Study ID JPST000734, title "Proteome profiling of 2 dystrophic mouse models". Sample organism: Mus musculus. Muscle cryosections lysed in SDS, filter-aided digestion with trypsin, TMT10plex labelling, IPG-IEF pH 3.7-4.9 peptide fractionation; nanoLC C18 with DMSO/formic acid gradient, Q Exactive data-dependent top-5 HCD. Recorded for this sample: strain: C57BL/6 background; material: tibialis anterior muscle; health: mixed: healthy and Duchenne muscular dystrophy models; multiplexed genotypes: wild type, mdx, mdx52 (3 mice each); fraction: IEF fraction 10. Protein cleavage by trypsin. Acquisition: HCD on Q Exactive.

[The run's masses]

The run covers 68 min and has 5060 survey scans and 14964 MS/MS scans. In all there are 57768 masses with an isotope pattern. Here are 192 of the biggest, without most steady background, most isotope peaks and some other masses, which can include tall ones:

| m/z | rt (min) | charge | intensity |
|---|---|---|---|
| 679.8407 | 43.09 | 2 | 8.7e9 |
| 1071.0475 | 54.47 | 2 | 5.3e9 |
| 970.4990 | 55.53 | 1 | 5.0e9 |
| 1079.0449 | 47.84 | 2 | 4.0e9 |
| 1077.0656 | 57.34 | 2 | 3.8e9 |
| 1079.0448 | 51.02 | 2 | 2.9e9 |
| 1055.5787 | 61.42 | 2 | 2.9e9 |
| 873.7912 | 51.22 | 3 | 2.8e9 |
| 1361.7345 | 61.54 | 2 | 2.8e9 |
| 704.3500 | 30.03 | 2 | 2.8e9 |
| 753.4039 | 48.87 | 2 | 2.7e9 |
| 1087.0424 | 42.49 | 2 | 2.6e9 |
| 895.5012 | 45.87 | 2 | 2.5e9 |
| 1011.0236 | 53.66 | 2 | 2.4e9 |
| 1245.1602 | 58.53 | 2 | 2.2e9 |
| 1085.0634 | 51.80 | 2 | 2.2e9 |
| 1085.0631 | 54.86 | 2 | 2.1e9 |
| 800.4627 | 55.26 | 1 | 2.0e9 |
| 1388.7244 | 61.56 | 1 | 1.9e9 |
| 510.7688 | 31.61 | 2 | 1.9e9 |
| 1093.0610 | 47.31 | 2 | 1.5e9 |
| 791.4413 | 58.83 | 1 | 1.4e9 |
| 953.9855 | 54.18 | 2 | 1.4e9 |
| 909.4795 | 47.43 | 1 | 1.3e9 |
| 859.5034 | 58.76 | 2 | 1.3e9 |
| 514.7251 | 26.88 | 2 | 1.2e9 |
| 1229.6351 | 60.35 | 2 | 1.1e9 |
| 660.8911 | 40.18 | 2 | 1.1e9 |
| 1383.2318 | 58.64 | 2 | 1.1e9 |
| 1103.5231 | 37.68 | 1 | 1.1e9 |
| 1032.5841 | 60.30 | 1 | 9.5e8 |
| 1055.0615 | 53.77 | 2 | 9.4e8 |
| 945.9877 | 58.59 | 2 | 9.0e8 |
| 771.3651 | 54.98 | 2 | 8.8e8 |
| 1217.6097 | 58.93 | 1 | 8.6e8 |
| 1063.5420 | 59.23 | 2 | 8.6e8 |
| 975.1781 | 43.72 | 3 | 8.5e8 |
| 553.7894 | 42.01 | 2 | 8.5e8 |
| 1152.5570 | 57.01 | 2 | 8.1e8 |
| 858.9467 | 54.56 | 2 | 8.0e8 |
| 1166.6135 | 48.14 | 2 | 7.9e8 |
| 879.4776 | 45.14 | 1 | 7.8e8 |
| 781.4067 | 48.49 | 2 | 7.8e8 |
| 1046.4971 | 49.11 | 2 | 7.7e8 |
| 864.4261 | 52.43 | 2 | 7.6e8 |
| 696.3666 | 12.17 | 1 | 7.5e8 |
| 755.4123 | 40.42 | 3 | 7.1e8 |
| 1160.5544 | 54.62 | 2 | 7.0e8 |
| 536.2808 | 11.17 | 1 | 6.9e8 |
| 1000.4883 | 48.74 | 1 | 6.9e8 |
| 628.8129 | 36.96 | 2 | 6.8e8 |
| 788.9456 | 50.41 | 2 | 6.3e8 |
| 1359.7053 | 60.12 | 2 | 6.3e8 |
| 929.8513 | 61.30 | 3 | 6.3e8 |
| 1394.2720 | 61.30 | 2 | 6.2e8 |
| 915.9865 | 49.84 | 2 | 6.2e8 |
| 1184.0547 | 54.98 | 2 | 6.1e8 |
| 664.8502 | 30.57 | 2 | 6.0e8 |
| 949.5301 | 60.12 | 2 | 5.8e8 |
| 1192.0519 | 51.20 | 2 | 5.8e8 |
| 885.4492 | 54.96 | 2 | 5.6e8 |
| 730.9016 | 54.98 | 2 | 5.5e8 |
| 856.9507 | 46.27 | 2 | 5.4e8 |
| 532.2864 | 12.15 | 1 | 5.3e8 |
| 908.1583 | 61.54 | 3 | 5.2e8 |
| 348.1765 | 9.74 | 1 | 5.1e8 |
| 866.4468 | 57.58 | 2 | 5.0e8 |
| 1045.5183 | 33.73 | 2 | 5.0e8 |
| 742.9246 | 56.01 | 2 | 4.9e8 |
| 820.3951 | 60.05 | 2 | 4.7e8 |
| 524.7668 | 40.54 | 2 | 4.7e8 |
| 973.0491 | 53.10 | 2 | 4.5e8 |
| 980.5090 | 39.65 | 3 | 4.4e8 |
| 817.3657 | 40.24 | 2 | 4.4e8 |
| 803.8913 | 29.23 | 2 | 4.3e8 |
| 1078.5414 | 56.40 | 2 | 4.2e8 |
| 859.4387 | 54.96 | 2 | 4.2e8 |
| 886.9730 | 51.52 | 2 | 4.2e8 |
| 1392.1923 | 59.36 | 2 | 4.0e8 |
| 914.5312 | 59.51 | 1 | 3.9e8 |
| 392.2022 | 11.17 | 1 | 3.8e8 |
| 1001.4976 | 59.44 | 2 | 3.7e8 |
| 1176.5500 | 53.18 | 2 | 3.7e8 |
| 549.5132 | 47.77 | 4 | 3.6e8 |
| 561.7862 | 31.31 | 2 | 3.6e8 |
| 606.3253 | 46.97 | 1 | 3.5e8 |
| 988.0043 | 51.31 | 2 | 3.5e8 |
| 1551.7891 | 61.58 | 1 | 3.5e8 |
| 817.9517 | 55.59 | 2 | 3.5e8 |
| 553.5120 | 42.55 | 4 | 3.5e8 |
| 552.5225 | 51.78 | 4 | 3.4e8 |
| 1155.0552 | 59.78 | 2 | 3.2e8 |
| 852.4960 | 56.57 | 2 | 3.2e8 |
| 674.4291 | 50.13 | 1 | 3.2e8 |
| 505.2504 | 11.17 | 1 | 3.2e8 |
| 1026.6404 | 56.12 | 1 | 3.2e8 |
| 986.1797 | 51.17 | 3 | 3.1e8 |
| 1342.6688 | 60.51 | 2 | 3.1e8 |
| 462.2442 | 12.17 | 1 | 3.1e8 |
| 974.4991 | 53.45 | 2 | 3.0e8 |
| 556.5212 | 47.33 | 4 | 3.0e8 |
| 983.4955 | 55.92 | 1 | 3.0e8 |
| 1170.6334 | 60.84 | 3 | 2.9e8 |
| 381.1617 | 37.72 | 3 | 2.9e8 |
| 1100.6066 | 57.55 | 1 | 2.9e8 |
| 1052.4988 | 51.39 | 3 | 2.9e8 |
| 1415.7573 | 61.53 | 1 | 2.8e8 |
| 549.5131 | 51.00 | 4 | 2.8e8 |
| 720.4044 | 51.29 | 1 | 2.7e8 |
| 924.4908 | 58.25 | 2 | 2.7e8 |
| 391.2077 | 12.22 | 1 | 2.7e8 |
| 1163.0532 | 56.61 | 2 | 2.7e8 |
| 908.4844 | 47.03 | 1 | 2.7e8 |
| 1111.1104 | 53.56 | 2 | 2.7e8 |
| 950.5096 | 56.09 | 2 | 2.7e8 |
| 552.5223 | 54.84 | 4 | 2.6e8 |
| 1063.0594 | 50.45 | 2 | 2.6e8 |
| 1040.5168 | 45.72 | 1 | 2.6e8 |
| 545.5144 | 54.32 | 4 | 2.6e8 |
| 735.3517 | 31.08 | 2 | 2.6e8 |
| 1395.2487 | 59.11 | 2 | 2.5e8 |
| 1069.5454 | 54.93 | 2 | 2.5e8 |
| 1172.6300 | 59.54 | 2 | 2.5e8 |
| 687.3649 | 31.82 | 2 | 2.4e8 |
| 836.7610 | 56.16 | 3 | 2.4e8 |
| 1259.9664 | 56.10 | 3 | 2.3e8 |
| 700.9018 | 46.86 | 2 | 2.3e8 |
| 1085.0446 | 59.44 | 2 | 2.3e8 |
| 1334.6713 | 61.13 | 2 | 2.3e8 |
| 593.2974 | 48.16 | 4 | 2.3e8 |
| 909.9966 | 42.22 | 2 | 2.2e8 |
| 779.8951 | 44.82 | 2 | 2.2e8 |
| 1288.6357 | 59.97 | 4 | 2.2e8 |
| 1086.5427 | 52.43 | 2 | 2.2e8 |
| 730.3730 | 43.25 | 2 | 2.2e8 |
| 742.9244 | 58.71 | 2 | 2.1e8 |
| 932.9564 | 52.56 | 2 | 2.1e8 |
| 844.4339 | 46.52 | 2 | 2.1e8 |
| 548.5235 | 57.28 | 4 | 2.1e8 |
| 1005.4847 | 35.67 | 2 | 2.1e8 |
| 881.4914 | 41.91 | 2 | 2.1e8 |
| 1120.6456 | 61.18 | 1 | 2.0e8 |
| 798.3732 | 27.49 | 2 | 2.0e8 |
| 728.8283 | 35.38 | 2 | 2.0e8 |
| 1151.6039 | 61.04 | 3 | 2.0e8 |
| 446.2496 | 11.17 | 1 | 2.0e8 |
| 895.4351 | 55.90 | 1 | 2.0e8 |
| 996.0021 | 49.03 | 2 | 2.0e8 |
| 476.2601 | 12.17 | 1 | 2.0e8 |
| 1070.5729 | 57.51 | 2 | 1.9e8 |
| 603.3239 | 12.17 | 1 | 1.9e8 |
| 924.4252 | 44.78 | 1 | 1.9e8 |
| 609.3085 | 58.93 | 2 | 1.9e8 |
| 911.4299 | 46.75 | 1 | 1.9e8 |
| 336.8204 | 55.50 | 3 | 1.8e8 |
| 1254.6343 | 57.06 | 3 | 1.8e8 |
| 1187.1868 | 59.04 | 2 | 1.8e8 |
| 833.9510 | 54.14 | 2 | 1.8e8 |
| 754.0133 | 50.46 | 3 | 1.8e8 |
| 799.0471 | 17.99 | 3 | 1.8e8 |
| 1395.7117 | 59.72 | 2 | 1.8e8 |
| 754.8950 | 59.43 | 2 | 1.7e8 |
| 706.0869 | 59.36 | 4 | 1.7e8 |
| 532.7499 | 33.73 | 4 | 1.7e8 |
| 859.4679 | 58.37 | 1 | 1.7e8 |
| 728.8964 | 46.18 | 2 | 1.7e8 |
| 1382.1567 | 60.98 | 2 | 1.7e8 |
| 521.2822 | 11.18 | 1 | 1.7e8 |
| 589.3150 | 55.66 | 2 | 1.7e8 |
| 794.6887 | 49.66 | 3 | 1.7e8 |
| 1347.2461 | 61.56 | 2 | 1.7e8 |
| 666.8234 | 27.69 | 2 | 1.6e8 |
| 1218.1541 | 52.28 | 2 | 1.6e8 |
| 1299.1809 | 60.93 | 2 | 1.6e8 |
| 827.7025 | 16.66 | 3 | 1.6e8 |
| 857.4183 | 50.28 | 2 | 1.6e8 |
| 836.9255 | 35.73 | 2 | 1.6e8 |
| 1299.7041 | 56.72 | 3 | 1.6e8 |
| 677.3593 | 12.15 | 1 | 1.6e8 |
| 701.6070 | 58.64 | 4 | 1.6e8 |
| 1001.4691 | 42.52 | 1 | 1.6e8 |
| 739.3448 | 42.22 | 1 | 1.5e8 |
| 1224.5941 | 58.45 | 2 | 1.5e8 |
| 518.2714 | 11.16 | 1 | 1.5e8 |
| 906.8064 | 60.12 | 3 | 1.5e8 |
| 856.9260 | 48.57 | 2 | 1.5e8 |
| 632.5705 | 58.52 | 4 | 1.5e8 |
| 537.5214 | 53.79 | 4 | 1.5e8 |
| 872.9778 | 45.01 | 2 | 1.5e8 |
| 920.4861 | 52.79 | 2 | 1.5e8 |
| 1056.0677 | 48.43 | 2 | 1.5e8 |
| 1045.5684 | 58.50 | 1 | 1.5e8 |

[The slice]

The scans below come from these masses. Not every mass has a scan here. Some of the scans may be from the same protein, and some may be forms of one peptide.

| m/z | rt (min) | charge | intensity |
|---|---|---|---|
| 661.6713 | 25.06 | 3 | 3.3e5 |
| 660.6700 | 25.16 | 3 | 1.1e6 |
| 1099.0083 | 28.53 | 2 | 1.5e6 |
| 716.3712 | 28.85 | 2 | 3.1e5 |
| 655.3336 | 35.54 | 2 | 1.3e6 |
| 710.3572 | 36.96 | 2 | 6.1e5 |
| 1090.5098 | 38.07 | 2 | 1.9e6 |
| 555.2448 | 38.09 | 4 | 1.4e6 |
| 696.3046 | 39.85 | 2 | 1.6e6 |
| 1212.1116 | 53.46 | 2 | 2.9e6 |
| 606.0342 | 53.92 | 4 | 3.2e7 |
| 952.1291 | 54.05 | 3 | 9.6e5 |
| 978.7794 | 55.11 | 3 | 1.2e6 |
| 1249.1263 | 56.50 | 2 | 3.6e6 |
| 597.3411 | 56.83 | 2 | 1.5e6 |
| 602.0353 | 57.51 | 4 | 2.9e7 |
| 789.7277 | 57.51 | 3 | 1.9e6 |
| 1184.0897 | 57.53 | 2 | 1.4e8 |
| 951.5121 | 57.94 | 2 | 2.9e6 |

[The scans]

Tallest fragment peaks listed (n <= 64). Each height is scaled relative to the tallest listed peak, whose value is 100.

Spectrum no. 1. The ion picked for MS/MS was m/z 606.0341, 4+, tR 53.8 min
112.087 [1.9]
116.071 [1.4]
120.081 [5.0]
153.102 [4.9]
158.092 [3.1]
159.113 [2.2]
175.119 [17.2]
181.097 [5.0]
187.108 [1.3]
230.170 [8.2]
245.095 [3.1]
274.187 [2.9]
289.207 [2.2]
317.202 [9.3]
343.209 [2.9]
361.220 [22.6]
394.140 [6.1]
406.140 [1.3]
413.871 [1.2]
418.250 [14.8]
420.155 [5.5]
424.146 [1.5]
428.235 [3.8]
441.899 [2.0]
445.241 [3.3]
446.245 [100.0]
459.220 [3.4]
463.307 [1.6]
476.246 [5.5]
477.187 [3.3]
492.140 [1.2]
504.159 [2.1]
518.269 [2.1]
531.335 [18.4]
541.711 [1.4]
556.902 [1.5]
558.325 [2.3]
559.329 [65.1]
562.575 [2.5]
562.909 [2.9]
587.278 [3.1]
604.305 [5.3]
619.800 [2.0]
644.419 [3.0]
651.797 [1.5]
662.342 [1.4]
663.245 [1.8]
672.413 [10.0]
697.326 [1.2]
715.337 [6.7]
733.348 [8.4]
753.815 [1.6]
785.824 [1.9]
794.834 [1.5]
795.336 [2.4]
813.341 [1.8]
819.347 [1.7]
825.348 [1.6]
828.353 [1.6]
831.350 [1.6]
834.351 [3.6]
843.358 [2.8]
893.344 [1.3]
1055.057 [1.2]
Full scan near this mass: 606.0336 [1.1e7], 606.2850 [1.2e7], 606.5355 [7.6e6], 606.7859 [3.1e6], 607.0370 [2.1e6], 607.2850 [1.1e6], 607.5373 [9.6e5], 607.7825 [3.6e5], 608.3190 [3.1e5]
Peak identities: 175.119 = y1 +R, 274.187 = y2 +V, 361.220 = y3 +S, 476.246 = y4 +D, 604.305 = y5 +Q, 317.202 = b1 +(tmt)-S, 446.245 = b2 +E, 559.329 = b3 +I, 672.413 = b4 +I, 158.092 = y1-NH3, 343.209 = y3-H2O, 459.220 = y4-NH3, 587.278 = y5-NH3, 428.235 = b2-H2O, 289.207 = a1, 418.250 = a2, 531.335 = a3, 644.419 = a4, 159.113 = SV-CO internal, 187.108 = SV internal, 245.095 = PM(ox) internal, 112.087 = R-NH3 immonium, 120.081 = F immonium, 230.170 = cleaved tag
Likeliest peptide: (tmt)-SEIIPM(ox)FSNLASDEQDSVR with a calcium ion in place of two protons (+37.947 Da); the site is not settled
Confidence in the match: 80%
Alternatives: (tmt)-SEIIP(ox)MFSNLASDEQDSVR with a calcium ion in place of two protons (+37.947 Da); the site is not settled, 10%
The fragments leave the site open.

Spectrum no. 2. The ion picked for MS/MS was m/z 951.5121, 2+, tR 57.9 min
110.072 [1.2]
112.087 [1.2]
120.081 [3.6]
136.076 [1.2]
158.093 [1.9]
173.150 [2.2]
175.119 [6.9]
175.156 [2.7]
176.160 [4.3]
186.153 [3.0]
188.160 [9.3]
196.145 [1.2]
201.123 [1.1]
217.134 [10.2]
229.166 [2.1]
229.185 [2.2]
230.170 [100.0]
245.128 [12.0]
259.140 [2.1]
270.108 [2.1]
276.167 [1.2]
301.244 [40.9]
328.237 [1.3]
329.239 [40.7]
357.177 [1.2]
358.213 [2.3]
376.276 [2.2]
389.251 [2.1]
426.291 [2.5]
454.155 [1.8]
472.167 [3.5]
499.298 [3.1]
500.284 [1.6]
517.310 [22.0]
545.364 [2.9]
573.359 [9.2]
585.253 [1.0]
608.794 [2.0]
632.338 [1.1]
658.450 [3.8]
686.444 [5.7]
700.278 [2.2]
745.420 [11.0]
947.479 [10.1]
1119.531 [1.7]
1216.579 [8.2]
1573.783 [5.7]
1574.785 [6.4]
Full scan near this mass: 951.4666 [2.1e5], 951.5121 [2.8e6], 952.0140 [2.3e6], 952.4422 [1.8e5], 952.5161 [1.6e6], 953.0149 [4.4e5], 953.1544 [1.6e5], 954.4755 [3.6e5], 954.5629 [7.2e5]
Peak identities: 175.119 = y1 +R, 276.167 = y2 +T, 389.251 = y3 +L, 517.310 = y4 +Q, 632.338 = y5 +D, 745.420 = y6 +L, 947.479 = y8 +SD, 1119.531 = y10 +GD, 1216.579 = y11 +P, 608.794 = y11^2, 1573.783 = y14 +PFL, 329.239 = b1 +(tmt)-V, 426.291 = b2 +P, 573.359 = b3 +F, 686.444 = b4 +L, 158.093 = y1-NH3, 259.140 = y2-NH3, 499.298 = y4-H2O, 500.284 = y4-NH3, 301.244 = a1, 545.364 = a3, 658.450 = a4, 217.134 = PF-CO internal, 245.128 = PF internal, 270.108 = PGD internal, 357.177 = LDQ internal, 358.213 = PFL internal, 472.167 = PGDSD internal, 585.253 = PGDSDL internal, 112.087 = R-NH3 immonium, 120.081 = F immonium, 230.170 = cleaved tag, 1574.785 = y14 13C
Likeliest peptide: (tmt)-VPFLPGDSDLDQLTR
Confidence in the match: 99%

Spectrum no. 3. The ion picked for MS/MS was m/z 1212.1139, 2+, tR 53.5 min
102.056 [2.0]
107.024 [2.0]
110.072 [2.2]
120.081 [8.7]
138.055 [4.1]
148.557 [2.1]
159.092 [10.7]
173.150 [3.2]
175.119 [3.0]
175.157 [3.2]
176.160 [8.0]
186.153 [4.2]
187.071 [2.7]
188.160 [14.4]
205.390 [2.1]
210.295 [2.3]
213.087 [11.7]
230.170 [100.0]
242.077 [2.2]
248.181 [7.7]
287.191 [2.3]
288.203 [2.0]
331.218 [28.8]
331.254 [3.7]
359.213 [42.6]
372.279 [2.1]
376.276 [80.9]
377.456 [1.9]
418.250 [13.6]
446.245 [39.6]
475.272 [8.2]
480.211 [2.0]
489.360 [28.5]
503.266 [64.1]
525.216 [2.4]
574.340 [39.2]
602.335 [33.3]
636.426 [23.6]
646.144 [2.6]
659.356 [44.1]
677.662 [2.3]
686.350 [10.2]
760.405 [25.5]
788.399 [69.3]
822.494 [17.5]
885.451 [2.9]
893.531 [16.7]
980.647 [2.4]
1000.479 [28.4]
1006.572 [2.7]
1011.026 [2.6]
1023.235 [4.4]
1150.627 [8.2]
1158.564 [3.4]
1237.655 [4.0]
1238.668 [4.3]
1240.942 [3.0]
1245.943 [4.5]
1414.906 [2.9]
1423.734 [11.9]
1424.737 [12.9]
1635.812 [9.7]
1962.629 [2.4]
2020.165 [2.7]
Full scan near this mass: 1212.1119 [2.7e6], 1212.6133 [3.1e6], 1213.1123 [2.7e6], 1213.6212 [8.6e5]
Peak identities: 376.276 = y1 +K(tmt), 489.360 = y2 +L, 636.426 = y3 +F, 822.494 = y5 +GE, 893.531 = y6 +A, 1150.627 = y9 +GAE, 1237.655 = y10 +S, 1423.734 = y11 +W, 1635.812 = y13 +PD, 359.213 = b1 +(tmt)-E, 446.245 = b2 +S, 503.266 = b3 +G, 602.335 = b4 +V, 659.356 = b5 +G, 788.399 = b6 +E, 885.451 = b7 +P, 1000.479 = b8 +D, 331.218 = a1, 418.250 = a2, 475.272 = a3, 574.340 = a4, 760.405 = a6, 187.071 = GE internal, 213.087 = PD internal, 102.056 = E immonium, 120.081 = F immonium, 159.092 = W immonium, 230.170 = cleaved tag, 1238.668 = y10 13C, 1424.737 = y11 13C
Likeliest peptide: (tmt)-ESGVGEPDWSGAEAGEFLK(tmt)
Confidence in the match: 99%

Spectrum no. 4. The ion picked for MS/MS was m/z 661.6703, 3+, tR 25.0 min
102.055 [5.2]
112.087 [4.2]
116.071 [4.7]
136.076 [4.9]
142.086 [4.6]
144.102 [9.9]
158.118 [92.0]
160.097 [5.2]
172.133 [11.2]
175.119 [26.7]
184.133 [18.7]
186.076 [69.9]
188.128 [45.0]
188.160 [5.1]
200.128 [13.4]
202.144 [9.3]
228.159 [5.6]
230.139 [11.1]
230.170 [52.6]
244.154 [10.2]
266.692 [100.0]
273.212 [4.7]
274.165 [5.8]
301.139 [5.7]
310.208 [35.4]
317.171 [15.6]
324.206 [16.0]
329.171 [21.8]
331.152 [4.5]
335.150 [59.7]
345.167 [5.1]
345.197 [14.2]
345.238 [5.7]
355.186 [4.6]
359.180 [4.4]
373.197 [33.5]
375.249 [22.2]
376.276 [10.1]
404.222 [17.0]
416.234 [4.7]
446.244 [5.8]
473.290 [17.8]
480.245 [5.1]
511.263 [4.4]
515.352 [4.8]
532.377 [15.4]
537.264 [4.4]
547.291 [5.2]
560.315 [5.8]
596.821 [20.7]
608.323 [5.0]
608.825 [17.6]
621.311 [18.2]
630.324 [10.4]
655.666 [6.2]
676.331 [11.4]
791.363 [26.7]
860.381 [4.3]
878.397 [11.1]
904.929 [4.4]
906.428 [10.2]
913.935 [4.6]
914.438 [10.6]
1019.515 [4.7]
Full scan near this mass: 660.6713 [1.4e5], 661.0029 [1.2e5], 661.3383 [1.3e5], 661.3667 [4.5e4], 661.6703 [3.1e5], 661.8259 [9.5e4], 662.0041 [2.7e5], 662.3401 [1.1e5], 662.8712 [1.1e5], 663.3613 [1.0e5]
Peak identities: 175.119 = y1 +R, 532.377 = y2 +K(tmt), 266.692 = y2^2, 324.206 = y3^2 +D, 596.821 = y8^2, 345.197 = b1 +(tmt)-D, 446.244 = b2 +T, 547.291 = b3 +T, 676.331 = b4 +E, 791.363 = b5 +D, 878.397 = b6 +S, 515.352 = y2-NH3, 860.381 = b6-H2O, 655.666 = p-H2O^3, 102.055 = E immonium, 112.087 = R-NH3 immonium, 230.170 = cleaved tag
Likeliest peptide: (tmt)-DTTEDSITEDDK(tmt)R
Confidence in the match: 99%

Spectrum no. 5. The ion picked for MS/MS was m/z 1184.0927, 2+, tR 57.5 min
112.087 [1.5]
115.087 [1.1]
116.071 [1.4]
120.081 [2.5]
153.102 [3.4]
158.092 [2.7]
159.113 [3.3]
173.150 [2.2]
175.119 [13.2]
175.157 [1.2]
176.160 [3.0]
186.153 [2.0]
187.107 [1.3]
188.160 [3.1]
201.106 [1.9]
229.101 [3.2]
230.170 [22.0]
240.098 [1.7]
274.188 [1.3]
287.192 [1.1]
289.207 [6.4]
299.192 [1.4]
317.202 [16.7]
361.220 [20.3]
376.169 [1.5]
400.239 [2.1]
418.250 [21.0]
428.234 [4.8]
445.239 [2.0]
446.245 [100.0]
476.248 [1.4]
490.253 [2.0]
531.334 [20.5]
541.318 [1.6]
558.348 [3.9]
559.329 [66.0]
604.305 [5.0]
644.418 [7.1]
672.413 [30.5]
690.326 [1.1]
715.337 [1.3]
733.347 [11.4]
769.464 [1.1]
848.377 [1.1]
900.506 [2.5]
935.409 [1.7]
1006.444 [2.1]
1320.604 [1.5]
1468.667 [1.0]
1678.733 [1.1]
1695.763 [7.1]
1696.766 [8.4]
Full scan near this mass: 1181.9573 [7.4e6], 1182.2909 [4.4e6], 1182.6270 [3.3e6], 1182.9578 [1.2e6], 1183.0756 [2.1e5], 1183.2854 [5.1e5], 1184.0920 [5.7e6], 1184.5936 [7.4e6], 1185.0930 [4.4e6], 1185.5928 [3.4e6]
Peak identities: 175.119 = y1 +R, 274.188 = y2 +V, 361.220 = y3 +S, 476.248 = y4 +D, 604.305 = y5 +Q, 733.347 = y6 +E, 848.377 = y7 +D, 935.409 = y8 +S, 1006.444 = y9 +A, 1320.604 = y12 +SNL, 1695.763 = y15 +PMF, 317.202 = b1 +(tmt)-S, 446.245 = b2 +E, 559.329 = b3 +I, 672.413 = b4 +I, 769.464 = b5 +P, 900.506 = b6 +M, 158.092 = y1-NH3, 715.337 = y6-H2O, 1678.733 = y15-NH3, 428.234 = b2-H2O, 541.318 = b3-H2O, 289.207 = a1, 418.250 = a2, 531.334 = a3, 644.418 = a4, 159.113 = SV-CO internal, 187.107 = SV internal, 201.106 = PM-CO internal, 229.101 = PM internal, 376.169 = PMF internal, 690.326 = PMFSNL internal, 112.087 = R-NH3 immonium, 120.081 = F immonium, 230.170 = cleaved tag, 1696.766 = y15 13C
Likeliest peptide: (tmt)-SEIIPMFSNLASDEQDSVR
Confidence in the match: 99%

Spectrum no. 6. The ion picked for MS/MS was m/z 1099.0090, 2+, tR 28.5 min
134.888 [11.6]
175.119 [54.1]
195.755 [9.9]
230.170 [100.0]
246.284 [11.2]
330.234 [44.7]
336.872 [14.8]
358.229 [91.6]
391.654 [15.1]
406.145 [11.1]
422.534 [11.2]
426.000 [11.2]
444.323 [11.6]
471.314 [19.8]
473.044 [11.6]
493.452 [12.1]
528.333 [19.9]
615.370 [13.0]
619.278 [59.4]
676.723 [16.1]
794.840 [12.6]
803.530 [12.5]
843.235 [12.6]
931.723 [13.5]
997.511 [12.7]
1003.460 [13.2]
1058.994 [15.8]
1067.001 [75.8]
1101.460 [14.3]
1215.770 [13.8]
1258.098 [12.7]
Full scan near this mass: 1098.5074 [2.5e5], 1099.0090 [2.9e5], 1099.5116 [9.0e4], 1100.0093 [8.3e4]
Peak identities: 175.119 = y1 +R, 619.278 = y5, 358.229 = b1 +(tmt)-Q, 471.314 = b2 +L, 528.333 = b3 +G, 615.370 = b4 +S, 1101.460 = y9-H2O, 330.234 = a1, 230.170 = cleaved tag
Likeliest peptide: (tmt)-QLGSM(ox)SLDEQQDNSNER via the M+1 peak
Confidence in the match: 90%

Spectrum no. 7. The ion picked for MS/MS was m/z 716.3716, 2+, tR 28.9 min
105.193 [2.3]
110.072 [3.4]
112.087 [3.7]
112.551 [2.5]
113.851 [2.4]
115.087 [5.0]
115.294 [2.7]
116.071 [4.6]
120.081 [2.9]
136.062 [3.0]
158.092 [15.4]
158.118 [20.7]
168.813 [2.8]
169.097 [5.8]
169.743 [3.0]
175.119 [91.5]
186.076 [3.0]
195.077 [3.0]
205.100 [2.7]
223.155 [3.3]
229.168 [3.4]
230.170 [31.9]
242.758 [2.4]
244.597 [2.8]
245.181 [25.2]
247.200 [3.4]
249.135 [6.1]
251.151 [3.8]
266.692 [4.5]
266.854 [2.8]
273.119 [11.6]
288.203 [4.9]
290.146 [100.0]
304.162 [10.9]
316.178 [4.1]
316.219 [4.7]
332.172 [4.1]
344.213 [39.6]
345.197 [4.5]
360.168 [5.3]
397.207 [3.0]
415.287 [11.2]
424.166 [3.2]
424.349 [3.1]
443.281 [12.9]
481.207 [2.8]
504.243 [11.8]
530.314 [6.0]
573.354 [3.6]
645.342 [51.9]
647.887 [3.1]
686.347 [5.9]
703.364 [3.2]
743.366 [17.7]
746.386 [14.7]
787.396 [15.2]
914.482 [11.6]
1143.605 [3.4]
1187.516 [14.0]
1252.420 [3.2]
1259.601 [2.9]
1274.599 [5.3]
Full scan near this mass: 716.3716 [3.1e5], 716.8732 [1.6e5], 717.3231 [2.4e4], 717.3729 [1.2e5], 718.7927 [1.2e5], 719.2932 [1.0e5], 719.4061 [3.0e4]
Peak identities: 175.119 = y1 +R, 290.146 = y2 +D, 686.347 = y6, 787.396 = y7 +T, 344.213 = b1 +(tmt)-N, 443.281 = b2 +V, 530.314 = b3 +S, 645.342 = b4 +D, 746.386 = b5 +T, 914.482 = b7 +PA, 158.092 = y1-NH3, 273.119 = y2-NH3, 316.219 = a1, 415.287 = a2, 169.097 = PA internal, 397.207 = PAID internal, 112.087 = R-NH3 immonium, 230.170 = cleaved tag
Likeliest peptide: (tmt)-NVSDTPAIDDR
Confidence in the match: 99%

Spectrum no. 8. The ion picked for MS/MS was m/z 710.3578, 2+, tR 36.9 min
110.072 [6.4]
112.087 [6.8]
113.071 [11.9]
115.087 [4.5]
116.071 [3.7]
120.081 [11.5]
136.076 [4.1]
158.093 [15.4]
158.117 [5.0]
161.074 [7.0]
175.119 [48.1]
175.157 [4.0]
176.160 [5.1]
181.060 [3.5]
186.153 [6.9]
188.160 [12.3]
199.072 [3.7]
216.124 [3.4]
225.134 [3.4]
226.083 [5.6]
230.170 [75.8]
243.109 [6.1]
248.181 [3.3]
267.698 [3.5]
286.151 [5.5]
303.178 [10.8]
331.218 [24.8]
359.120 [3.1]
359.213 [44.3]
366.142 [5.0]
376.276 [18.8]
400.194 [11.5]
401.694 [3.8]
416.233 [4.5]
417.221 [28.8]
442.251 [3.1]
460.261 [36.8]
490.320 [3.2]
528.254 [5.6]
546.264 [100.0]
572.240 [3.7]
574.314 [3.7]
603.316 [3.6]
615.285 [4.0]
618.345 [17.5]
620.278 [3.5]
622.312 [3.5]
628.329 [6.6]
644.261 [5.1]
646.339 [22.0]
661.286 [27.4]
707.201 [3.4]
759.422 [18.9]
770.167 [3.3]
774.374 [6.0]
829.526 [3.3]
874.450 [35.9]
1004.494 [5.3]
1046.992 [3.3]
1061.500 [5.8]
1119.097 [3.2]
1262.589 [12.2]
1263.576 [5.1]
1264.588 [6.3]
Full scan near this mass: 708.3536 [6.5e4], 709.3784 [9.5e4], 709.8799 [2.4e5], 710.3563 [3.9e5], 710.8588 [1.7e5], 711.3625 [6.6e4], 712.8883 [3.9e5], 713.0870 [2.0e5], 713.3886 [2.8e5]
Peak identities: 175.119 = y1 +R, 303.178 = y2 +Q, 417.221 = y3 +N, 546.264 = y4 +E, 661.286 = y5 +N(deam), 774.374 = y6 +L, 1061.500 = y8 +TW, 359.213 = b1 +(tmt)-E, 460.261 = b2 +T, 646.339 = b3 +W, 759.422 = b4 +L, 874.450 = b5 +N(deam), 158.093 = y1-NH3, 286.151 = y2-NH3, 400.194 = y3-NH3, 528.254 = y4-H2O, 644.261 = y5-NH3, 442.251 = b2-H2O, 628.329 = b3-H2O, 331.218 = a1, 618.345 = a3, 243.109 = NQ internal, 359.120 = N(deam)EN internal, 112.087 = R-NH3 immonium, 230.170 = cleaved tag
Likeliest peptide: (tmt)-ETWLN(deam)ENQR
Confidence in the match: 99%

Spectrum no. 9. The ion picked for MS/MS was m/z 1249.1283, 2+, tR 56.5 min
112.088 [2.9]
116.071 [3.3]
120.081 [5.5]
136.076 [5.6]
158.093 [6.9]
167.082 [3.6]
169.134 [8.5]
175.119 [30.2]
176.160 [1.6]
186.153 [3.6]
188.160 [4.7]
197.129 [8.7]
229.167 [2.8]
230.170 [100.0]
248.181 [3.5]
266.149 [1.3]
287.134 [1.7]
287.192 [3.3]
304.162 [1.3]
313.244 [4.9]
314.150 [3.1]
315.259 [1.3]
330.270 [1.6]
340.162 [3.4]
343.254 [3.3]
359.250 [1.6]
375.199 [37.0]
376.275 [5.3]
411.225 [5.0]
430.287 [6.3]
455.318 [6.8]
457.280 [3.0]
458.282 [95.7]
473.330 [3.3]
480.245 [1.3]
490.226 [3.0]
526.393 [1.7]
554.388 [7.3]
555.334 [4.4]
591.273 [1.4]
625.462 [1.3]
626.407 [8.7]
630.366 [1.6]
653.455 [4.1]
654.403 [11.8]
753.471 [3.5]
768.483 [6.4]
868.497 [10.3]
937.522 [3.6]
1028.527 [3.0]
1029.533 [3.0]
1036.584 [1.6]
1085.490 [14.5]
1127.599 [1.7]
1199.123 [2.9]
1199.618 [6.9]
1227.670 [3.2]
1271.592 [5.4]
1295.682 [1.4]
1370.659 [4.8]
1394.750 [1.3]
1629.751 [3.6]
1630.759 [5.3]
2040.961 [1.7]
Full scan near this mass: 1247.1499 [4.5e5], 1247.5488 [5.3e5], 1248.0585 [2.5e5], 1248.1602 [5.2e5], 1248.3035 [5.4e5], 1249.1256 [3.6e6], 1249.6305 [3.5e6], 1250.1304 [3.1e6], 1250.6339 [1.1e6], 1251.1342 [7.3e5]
Peak identities: 175.119 = y1 +R, 304.162 = y2 +E, 375.199 = y3 +A, 490.226 = y4 +D, 591.273 = y5 +T, 1085.490 = y9, 1271.592 = y11 +SV, 1370.659 = y12 +V, 1629.751 = y14 +C(cam)V, 458.282 = b1 +(tmt)-K(succ), 555.334 = b2 +P, 654.403 = b3 +V, 753.471 = b4 +V, 868.497 = b5 +D, 1028.527 = b6 +C(cam), 1127.599 = b7 +V, 158.093 = y1-NH3, 287.134 = y2-NH3, 1295.682 = b9-H2O, 1394.750 = b10-H2O, 430.287 = a1, 626.407 = a3, 169.134 = PV-CO internal, 197.129 = PV internal, 411.225 = PVVD internal, 112.088 = R-NH3 immonium, 120.081 = F immonium, 136.076 = Y immonium, 230.170 = cleaved tag, 1029.533 = b6 13C, 1630.759 = y14 13C
Likeliest peptide: (tmt)-K(succ)PVVDC(cam)VVSVPSFYTDAER
Confidence in the match: 90%

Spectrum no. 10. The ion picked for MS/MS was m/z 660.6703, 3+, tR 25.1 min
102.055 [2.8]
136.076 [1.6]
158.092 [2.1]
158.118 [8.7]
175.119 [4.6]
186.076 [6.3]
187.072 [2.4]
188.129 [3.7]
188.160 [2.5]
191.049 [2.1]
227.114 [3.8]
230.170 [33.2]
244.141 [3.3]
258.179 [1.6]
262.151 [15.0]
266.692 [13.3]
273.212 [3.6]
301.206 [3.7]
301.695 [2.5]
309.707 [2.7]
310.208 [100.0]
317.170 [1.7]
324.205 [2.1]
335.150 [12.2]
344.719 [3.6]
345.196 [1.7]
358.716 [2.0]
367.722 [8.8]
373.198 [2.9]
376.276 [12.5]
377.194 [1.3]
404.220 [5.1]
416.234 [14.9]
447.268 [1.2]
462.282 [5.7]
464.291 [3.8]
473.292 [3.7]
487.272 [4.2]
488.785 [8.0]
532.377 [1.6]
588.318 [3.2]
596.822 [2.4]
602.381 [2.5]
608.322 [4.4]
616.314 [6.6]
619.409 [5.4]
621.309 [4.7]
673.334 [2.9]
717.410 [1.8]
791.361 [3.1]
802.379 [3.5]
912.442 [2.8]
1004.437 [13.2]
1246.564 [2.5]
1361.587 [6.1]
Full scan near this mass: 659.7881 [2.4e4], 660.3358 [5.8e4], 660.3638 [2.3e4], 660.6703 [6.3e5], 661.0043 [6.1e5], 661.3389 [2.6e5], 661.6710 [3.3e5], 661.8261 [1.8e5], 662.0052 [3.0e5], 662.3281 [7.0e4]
Peak identities: 376.276 = y1 +K(tmt), 532.377 = y2 +R, 266.692 = y2^2, 619.409 = y3 +S, 310.208 = y3^2, 367.722 = y4^2 +N(deam), 488.785 = y6^2 +LE, 301.206 = b1 +(tmt)-A, 416.234 = b2 +D, 487.272 = b3 +A, 616.314 = b4 +E, 673.334 = b5 +G, 802.379 = b6 +E, 1004.437 = b8 +SD, 1246.564 = b10 +LE, 1361.587 = b11 +N(deam), 258.179 = y2-NH3^2, 602.381 = y3-NH3, 301.695 = y3-NH3^2, 717.410 = y4-NH3, 358.716 = y4-H2O^2, 273.212 = a1, 588.318 = a4, 187.072 = DA internal, 244.141 = SR internal, 102.055 = E immonium, 230.170 = cleaved tag
Likeliest peptide: (tmt)-ADAEGESDLEN(deam)SRK(tmt)
Confidence in the match: 99%

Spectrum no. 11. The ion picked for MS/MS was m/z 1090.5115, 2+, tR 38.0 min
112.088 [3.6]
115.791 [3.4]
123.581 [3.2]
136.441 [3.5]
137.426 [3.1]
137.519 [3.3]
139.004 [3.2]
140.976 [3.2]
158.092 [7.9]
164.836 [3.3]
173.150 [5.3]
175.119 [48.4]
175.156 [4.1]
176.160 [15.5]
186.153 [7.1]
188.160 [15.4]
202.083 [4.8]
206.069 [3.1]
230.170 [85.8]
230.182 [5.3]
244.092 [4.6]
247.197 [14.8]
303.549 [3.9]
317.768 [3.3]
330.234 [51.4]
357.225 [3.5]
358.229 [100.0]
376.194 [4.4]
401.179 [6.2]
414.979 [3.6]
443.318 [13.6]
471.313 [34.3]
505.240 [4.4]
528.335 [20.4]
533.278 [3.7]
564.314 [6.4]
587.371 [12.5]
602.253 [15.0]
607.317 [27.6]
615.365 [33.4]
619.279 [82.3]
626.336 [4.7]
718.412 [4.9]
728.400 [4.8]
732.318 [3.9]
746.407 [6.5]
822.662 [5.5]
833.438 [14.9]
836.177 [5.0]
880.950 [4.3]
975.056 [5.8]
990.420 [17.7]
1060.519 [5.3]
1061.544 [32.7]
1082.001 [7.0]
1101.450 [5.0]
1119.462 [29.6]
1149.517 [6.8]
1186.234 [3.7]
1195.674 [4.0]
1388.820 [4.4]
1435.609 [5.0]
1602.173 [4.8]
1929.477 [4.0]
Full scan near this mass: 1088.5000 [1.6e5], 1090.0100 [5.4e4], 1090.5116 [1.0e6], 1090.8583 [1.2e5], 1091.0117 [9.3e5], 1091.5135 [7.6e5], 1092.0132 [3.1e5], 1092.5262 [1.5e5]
Peak identities: 175.119 = y1 +R, 505.240 = y4 +SNE, 619.279 = y5 +N, 990.420 = y8 +QQD, 1119.462 = y9 +E, 358.229 = b1 +(tmt)-Q, 471.313 = b2 +L, 528.335 = b3 +G, 615.365 = b4 +S, 746.407 = b5 +M, 833.438 = b6 +S, 1061.544 = b8 +LD, 158.092 = y1-NH3, 401.179 = y3-NH3, 602.253 = y5-NH3, 1101.450 = y9-H2O, 728.400 = b5-H2O, 330.234 = a1, 443.318 = a2, 587.371 = a4, 718.412 = a5, 1082.001 = p-NH3^2, 202.083 = NS internal, 244.092 = QD internal, 112.088 = R-NH3 immonium, 230.170 = cleaved tag
Likeliest peptide: (tmt)-QLGSMSLDEQQDNSNER
Confidence in the match: 99%

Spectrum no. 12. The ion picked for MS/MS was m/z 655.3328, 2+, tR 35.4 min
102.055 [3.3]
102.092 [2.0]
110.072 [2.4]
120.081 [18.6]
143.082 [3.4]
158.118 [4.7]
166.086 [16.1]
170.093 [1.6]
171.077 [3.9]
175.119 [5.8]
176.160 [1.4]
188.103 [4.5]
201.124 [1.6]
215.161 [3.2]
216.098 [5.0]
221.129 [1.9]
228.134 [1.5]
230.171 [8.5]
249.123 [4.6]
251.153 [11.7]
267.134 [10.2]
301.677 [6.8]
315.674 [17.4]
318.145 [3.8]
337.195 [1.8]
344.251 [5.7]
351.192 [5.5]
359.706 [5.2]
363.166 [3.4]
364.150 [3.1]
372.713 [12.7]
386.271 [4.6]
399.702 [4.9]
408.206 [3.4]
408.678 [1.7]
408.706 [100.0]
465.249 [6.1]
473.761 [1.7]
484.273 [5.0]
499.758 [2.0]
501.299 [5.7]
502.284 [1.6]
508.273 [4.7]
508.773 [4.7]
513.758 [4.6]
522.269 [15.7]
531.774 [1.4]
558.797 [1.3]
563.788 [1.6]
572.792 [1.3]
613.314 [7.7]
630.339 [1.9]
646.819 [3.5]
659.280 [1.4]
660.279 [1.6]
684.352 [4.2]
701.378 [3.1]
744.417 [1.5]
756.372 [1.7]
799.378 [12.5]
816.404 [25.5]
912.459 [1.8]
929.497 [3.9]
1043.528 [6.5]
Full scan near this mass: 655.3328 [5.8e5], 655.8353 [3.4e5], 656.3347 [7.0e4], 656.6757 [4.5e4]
Peak identities: 166.086 = y1 +F, 267.134 = y2 +T, 386.271 = b1 +(tmt)-R, 501.299 = b2 +D, 630.339 = b3 +E, 701.378 = b4 +A, 351.192 = b4^2, 816.404 = b5 +D, 408.706 = b5^2, 929.497 = b6 +I, 465.249 = b6^2, 1043.528 = b7 +N, 522.269 = b7^2, 572.792 = b8^2 +T, 249.123 = y2-H2O, 363.166 = y3-H2O, 364.150 = y3-NH3, 484.273 = b2-NH3, 613.314 = b3-NH3, 684.352 = b4-NH3, 799.378 = b5-NH3, 399.702 = b5-H2O^2, 912.459 = b6-NH3, 513.758 = b7-NH3^2, 563.788 = b8-H2O^2, 646.819 = p-NH3^2, 188.103 = NT-CO internal, 216.098 = NT internal, 228.134 = IN internal, 102.055 = E immonium, 120.081 = F immonium, 230.171 = cleaved tag
Likeliest peptide: (tmt)-RDEADINTF
Confidence in the match: 99%

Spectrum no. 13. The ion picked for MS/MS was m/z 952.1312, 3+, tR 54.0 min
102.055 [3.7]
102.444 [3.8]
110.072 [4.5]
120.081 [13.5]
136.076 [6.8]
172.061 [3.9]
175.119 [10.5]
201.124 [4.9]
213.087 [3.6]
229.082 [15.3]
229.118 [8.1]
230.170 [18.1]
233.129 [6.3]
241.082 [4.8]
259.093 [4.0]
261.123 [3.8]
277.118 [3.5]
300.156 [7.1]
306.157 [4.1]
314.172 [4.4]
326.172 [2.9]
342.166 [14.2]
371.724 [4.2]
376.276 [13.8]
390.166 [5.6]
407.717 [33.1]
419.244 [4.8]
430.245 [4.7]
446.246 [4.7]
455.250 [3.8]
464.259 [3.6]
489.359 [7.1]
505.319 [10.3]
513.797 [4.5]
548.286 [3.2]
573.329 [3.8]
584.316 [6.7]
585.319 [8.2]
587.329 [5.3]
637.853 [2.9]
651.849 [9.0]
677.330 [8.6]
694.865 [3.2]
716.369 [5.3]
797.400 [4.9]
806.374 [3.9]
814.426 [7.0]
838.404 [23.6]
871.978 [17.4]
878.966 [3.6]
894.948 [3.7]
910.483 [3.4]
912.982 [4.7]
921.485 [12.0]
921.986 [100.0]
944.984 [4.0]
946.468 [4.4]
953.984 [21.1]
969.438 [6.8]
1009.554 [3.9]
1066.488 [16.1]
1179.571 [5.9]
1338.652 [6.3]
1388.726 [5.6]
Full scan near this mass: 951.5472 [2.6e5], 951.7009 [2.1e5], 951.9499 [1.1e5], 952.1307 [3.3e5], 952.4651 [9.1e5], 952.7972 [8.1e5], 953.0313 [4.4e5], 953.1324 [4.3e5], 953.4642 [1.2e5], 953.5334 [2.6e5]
Peak identities: 175.119 = y1 +R, 306.157 = y2 +M, 419.244 = y3 +I, 548.286 = y4 +E, 677.330 = y5 +E, 806.374 = y6 +E, 969.438 = y7 +Y, 1066.488 = y8 +P, 1179.571 = y9 +L, 446.246 = b2 +(tmt)-SE, 814.426 = b5 +RPD, 407.717 = b5^2, 464.259 = b6^2 +L, 513.797 = b7^2 +V, 587.329 = b8^2 +F, 651.849 = b9^2 +E, 716.369 = b10^2 +E, 838.404 = b12^2 +ED, 894.948 = b13^2 +L, 585.319 = b3-NH3, 797.400 = b5-NH3, 910.483 = b6-NH3, 455.250 = b6-H2O^2, 1009.554 = b7-NH3, 326.172 = PDL internal, 390.166 = PYE internal, 102.055 = E immonium, 120.081 = F immonium, 136.076 = Y immonium, 230.170 = cleaved tag
Likeliest peptide: (tmt)-SERPDLVFEEEDLPYEEEIMR
Confidence in the match: 99%

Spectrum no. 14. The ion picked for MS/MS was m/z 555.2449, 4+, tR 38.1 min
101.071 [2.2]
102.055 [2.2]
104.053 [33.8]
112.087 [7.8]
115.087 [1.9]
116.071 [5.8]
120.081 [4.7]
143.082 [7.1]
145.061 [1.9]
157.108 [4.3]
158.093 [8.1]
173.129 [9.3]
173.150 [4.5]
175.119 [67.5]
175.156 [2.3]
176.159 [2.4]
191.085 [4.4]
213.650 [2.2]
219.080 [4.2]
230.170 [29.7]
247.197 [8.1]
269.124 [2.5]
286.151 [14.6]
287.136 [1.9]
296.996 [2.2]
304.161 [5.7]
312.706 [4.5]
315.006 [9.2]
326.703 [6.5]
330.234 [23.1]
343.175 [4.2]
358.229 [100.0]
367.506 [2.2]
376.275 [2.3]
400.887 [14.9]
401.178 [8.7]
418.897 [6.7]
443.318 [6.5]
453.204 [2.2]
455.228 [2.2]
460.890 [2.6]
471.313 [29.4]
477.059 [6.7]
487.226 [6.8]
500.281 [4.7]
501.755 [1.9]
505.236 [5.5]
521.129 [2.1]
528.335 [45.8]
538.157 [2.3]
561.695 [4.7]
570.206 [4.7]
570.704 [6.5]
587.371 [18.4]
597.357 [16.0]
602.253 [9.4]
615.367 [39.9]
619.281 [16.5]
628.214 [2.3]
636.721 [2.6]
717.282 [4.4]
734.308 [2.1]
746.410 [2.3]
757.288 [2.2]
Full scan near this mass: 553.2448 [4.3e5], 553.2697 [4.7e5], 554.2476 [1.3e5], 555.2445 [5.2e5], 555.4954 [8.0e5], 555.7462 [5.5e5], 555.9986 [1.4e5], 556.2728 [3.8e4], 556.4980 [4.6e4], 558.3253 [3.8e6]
Compared with scan 11, this peptide measures about 37.94 Da heavier. The peaks in common include scan 11's b1, b2, b3, b4, b5, y1, y4 and y5.
Peak identities: 175.119 = y1 +R, 304.161 = y2 +E, 505.236 = y4 +SN, 619.281 = y5 +N, 734.308 = y6 +D, 636.721 = y10^2, 358.229 = b1 +(tmt)-Q, 471.313 = b2 +L, 528.335 = b3 +G, 615.367 = b4 +S, 746.410 = b5 +M, 157.108 = y1-H2O, 158.093 = y1-NH3, 286.151 = y2-H2O, 287.136 = y2-NH3, 401.178 = y3-NH3, 487.226 = y4-H2O, 602.253 = y5-NH3, 717.282 = y6-NH3, 570.206 = y9-H2O^2, 628.214 = y10-NH3^2, 597.357 = b4-H2O, 330.234 = a1, 443.318 = a2, 587.371 = a4, 145.061 = GS internal, 191.085 = SM-CO internal, 219.080 = SM internal, 101.071 = Q immonium, 102.055 = E immonium, 104.053 = M immonium, 112.087 = R-NH3 immonium, 230.170 = cleaved tag, 570.704 = y9-H2O^2 13C
Likeliest peptide: (tmt)-QLGSMSLDEQQDNSNER with a calcium ion in place of two protons (+37.947 Da); the site is not settled
Confidence in the match: 90%

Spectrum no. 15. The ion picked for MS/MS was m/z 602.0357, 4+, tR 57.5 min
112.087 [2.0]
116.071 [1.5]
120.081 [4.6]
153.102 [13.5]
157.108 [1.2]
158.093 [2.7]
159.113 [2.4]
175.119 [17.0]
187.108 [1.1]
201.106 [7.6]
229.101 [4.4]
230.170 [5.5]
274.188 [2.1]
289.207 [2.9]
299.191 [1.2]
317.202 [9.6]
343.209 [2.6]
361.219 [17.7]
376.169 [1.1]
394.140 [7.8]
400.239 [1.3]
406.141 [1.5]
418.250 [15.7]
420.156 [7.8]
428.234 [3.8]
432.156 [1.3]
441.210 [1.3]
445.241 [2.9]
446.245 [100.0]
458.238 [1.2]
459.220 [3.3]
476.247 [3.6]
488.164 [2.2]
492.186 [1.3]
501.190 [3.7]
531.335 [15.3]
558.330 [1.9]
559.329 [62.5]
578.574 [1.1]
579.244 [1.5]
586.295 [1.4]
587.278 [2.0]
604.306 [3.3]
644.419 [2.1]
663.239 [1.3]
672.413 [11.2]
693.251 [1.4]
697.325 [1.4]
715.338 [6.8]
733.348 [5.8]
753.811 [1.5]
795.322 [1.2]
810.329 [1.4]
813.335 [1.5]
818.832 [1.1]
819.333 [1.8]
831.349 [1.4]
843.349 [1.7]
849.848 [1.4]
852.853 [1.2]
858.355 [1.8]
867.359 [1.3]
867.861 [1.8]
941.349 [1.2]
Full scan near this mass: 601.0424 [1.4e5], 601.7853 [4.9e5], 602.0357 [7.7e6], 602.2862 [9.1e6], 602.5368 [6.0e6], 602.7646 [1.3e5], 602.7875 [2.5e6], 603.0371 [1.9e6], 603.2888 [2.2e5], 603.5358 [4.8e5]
Relative to scan 5, the neutral mass is about 37.94 Da heavier. The peaks in common include scan 5's b3, b4, y1, y2, y3, y4, y5 and y6.
Peak identities: 175.119 = y1 +R, 274.188 = y2 +V, 361.219 = y3 +S, 476.247 = y4 +D, 604.306 = y5 +Q, 733.348 = y6 +E, 579.244 = y10^2, 818.832 = y14^2, 867.359 = y15^2 +P, 317.202 = b1 +(tmt)-S, 446.245 = b2 +E, 559.329 = b3 +I, 672.413 = b4 +I, 157.108 = y1-H2O, 158.093 = y1-NH3, 343.209 = y3-H2O, 458.238 = y4-H2O, 459.220 = y4-NH3, 586.295 = y5-H2O, 587.278 = y5-NH3, 715.338 = y6-H2O, 858.355 = y15-H2O^2, 428.234 = b2-H2O, 289.207 = a1, 418.250 = a2, 531.335 = a3, 644.419 = a4, 159.113 = SV-CO internal, 187.108 = SV internal, 201.106 = PM-CO internal, 229.101 = PM internal, 376.169 = PMF internal, 112.087 = R-NH3 immonium, 120.081 = F immonium, 230.170 = cleaved tag, 819.333 = y14^2 13C, 867.861 = y15^2 13C
Likeliest peptide: (tmt)-SEIIPMFSNLASDEQDSVR + a calcium ion in place of two protons (+37.947 Da) (site open)
Confidence in the match: 90%

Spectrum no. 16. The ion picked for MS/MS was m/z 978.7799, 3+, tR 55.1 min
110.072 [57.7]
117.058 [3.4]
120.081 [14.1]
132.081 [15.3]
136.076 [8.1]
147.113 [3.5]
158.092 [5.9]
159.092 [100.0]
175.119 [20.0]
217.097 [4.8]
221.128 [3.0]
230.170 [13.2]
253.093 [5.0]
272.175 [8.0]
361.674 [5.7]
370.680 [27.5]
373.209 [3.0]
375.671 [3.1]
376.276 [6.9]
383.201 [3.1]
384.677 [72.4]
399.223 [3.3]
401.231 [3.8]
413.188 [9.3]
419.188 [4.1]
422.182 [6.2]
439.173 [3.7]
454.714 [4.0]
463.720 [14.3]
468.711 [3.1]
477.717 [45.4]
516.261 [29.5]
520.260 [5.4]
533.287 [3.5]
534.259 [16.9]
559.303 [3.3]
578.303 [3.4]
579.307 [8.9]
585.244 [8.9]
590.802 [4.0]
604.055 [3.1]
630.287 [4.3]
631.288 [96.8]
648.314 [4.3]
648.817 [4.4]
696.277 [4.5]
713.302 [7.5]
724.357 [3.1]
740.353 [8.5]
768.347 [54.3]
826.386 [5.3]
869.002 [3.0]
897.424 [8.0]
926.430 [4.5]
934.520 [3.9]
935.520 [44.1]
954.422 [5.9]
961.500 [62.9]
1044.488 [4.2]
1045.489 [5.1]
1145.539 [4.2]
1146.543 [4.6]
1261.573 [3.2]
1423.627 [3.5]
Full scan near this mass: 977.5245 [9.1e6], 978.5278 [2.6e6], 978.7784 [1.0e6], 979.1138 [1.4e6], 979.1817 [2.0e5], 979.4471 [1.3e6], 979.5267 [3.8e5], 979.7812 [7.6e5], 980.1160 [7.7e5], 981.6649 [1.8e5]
Peak identities: 175.119 = y1 +R, 422.182 = y3 +SC(cam), 585.244 = y4 +Y, 713.302 = y5 +Q, 826.386 = y6 +L, 897.424 = y7 +A, 1044.488 = y8 +F, 1145.539 = y9 +T, 1423.627 = y11 +YD, 401.231 = b2 +(tmt)-GN, 516.261 = b3 +D, 631.288 = b4 +D, 768.347 = b5 +H, 384.677 = b5^2, 954.422 = b6 +W, 477.717 = b6^2, 534.259 = b7^2 +I, 590.802 = b8^2 +I, 648.314 = b9^2 +D, 158.092 = y1-NH3, 696.277 = y5-NH3, 375.671 = b5-H2O^2, 468.711 = b6-H2O^2, 740.353 = a5, 926.430 = a6, 253.093 = DH internal, 439.173 = DHW internal, 110.072 = H immonium, 120.081 = F immonium, 136.076 = Y immonium, 159.092 = W immonium, 230.170 = cleaved tag, 648.817 = b9^2 13C, 1045.489 = y8 13C, 1146.543 = y9 13C
Likeliest peptide: (tmt)-GNDDHWIIDTDYDTFALQYSC(cam)R
Confidence in the match: 99%

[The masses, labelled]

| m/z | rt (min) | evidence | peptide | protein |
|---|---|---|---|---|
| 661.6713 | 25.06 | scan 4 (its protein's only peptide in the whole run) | (tmt)-DTTEDSITEDDK(tmt)R | Overexpressed in colon carcinoma 1 protein homolog (P0C913) (rests on one peptide) |
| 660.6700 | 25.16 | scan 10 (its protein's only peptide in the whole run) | (tmt)-ADAEGESDLEN(deam)SRK(tmt) | Tln1 (rests on one peptide) |
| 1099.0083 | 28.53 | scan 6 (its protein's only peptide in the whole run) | (tmt)-QLGSM(ox)SLDEQQDNSNER via the M+1 peak | Dcaf6 (rests on one peptide) |
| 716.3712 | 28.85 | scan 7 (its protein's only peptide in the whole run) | (tmt)-NVSDTPAIDDR | Scn7a (rests on one peptide) |
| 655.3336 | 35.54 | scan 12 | (tmt)-RDEADINTF | Cul5 |
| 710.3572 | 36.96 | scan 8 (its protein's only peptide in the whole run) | (tmt)-ETWLN(deam)ENQR | Sptb (rests on one peptide) |
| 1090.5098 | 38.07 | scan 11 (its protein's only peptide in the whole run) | (tmt)-QLGSMSLDEQQDNSNER | Dcaf6 (rests on one peptide) |
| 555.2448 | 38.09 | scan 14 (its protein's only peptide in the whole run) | (tmt)-QLGSMSLDEQQDNSNER with a calcium ion in place of two protons (+37.947 Da); the site is not settled | Dcaf6 (rests on one peptide) |
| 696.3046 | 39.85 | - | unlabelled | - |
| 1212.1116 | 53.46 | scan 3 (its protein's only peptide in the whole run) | (tmt)-ESGVGEPDWSGAEAGEFLK(tmt) | Tnks1bp1 (rests on one peptide) |
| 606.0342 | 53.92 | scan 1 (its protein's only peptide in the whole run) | (tmt)-SEIIPM(ox)FSNLASDEQDSVR plus a calcium ion in place of two protons (+37.947 Da), site not determined (site uncertain) | Ppp2r1a (rests on one peptide) |
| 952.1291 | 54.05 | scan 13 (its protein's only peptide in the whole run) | (tmt)-SERPDLVFEEEDLPYEEEIMR | Xab2 (rests on one peptide) |
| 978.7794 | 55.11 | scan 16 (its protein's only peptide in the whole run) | (tmt)-GNDDHWIIDTDYDTFALQYSC(cam)R | Rbp4 (rests on one peptide) |
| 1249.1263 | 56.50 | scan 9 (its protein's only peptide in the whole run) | (tmt)-K(succ)PVVDC(cam)VVSVPSFYTDAER | Hspa4 (rests on one peptide) |
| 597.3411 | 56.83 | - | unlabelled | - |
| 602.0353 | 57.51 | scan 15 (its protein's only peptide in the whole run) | (tmt)-SEIIPMFSNLASDEQDSVR plus a calcium ion in place of two protons (+37.947 Da), site not determined | Ppp2r1a (rests on one peptide) |
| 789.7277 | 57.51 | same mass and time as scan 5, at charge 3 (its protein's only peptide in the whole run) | (tmt)-SEIIPMFSNLASDEQDSVR | Ppp2r1a (rests on one peptide) |
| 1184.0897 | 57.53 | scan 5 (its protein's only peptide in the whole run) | (tmt)-SEIIPMFSNLASDEQDSVR | Ppp2r1a (rests on one peptide) |
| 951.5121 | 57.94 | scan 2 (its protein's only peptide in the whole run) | (tmt)-VPFLPGDSDLDQLTR | Cdk7 (rests on one peptide) |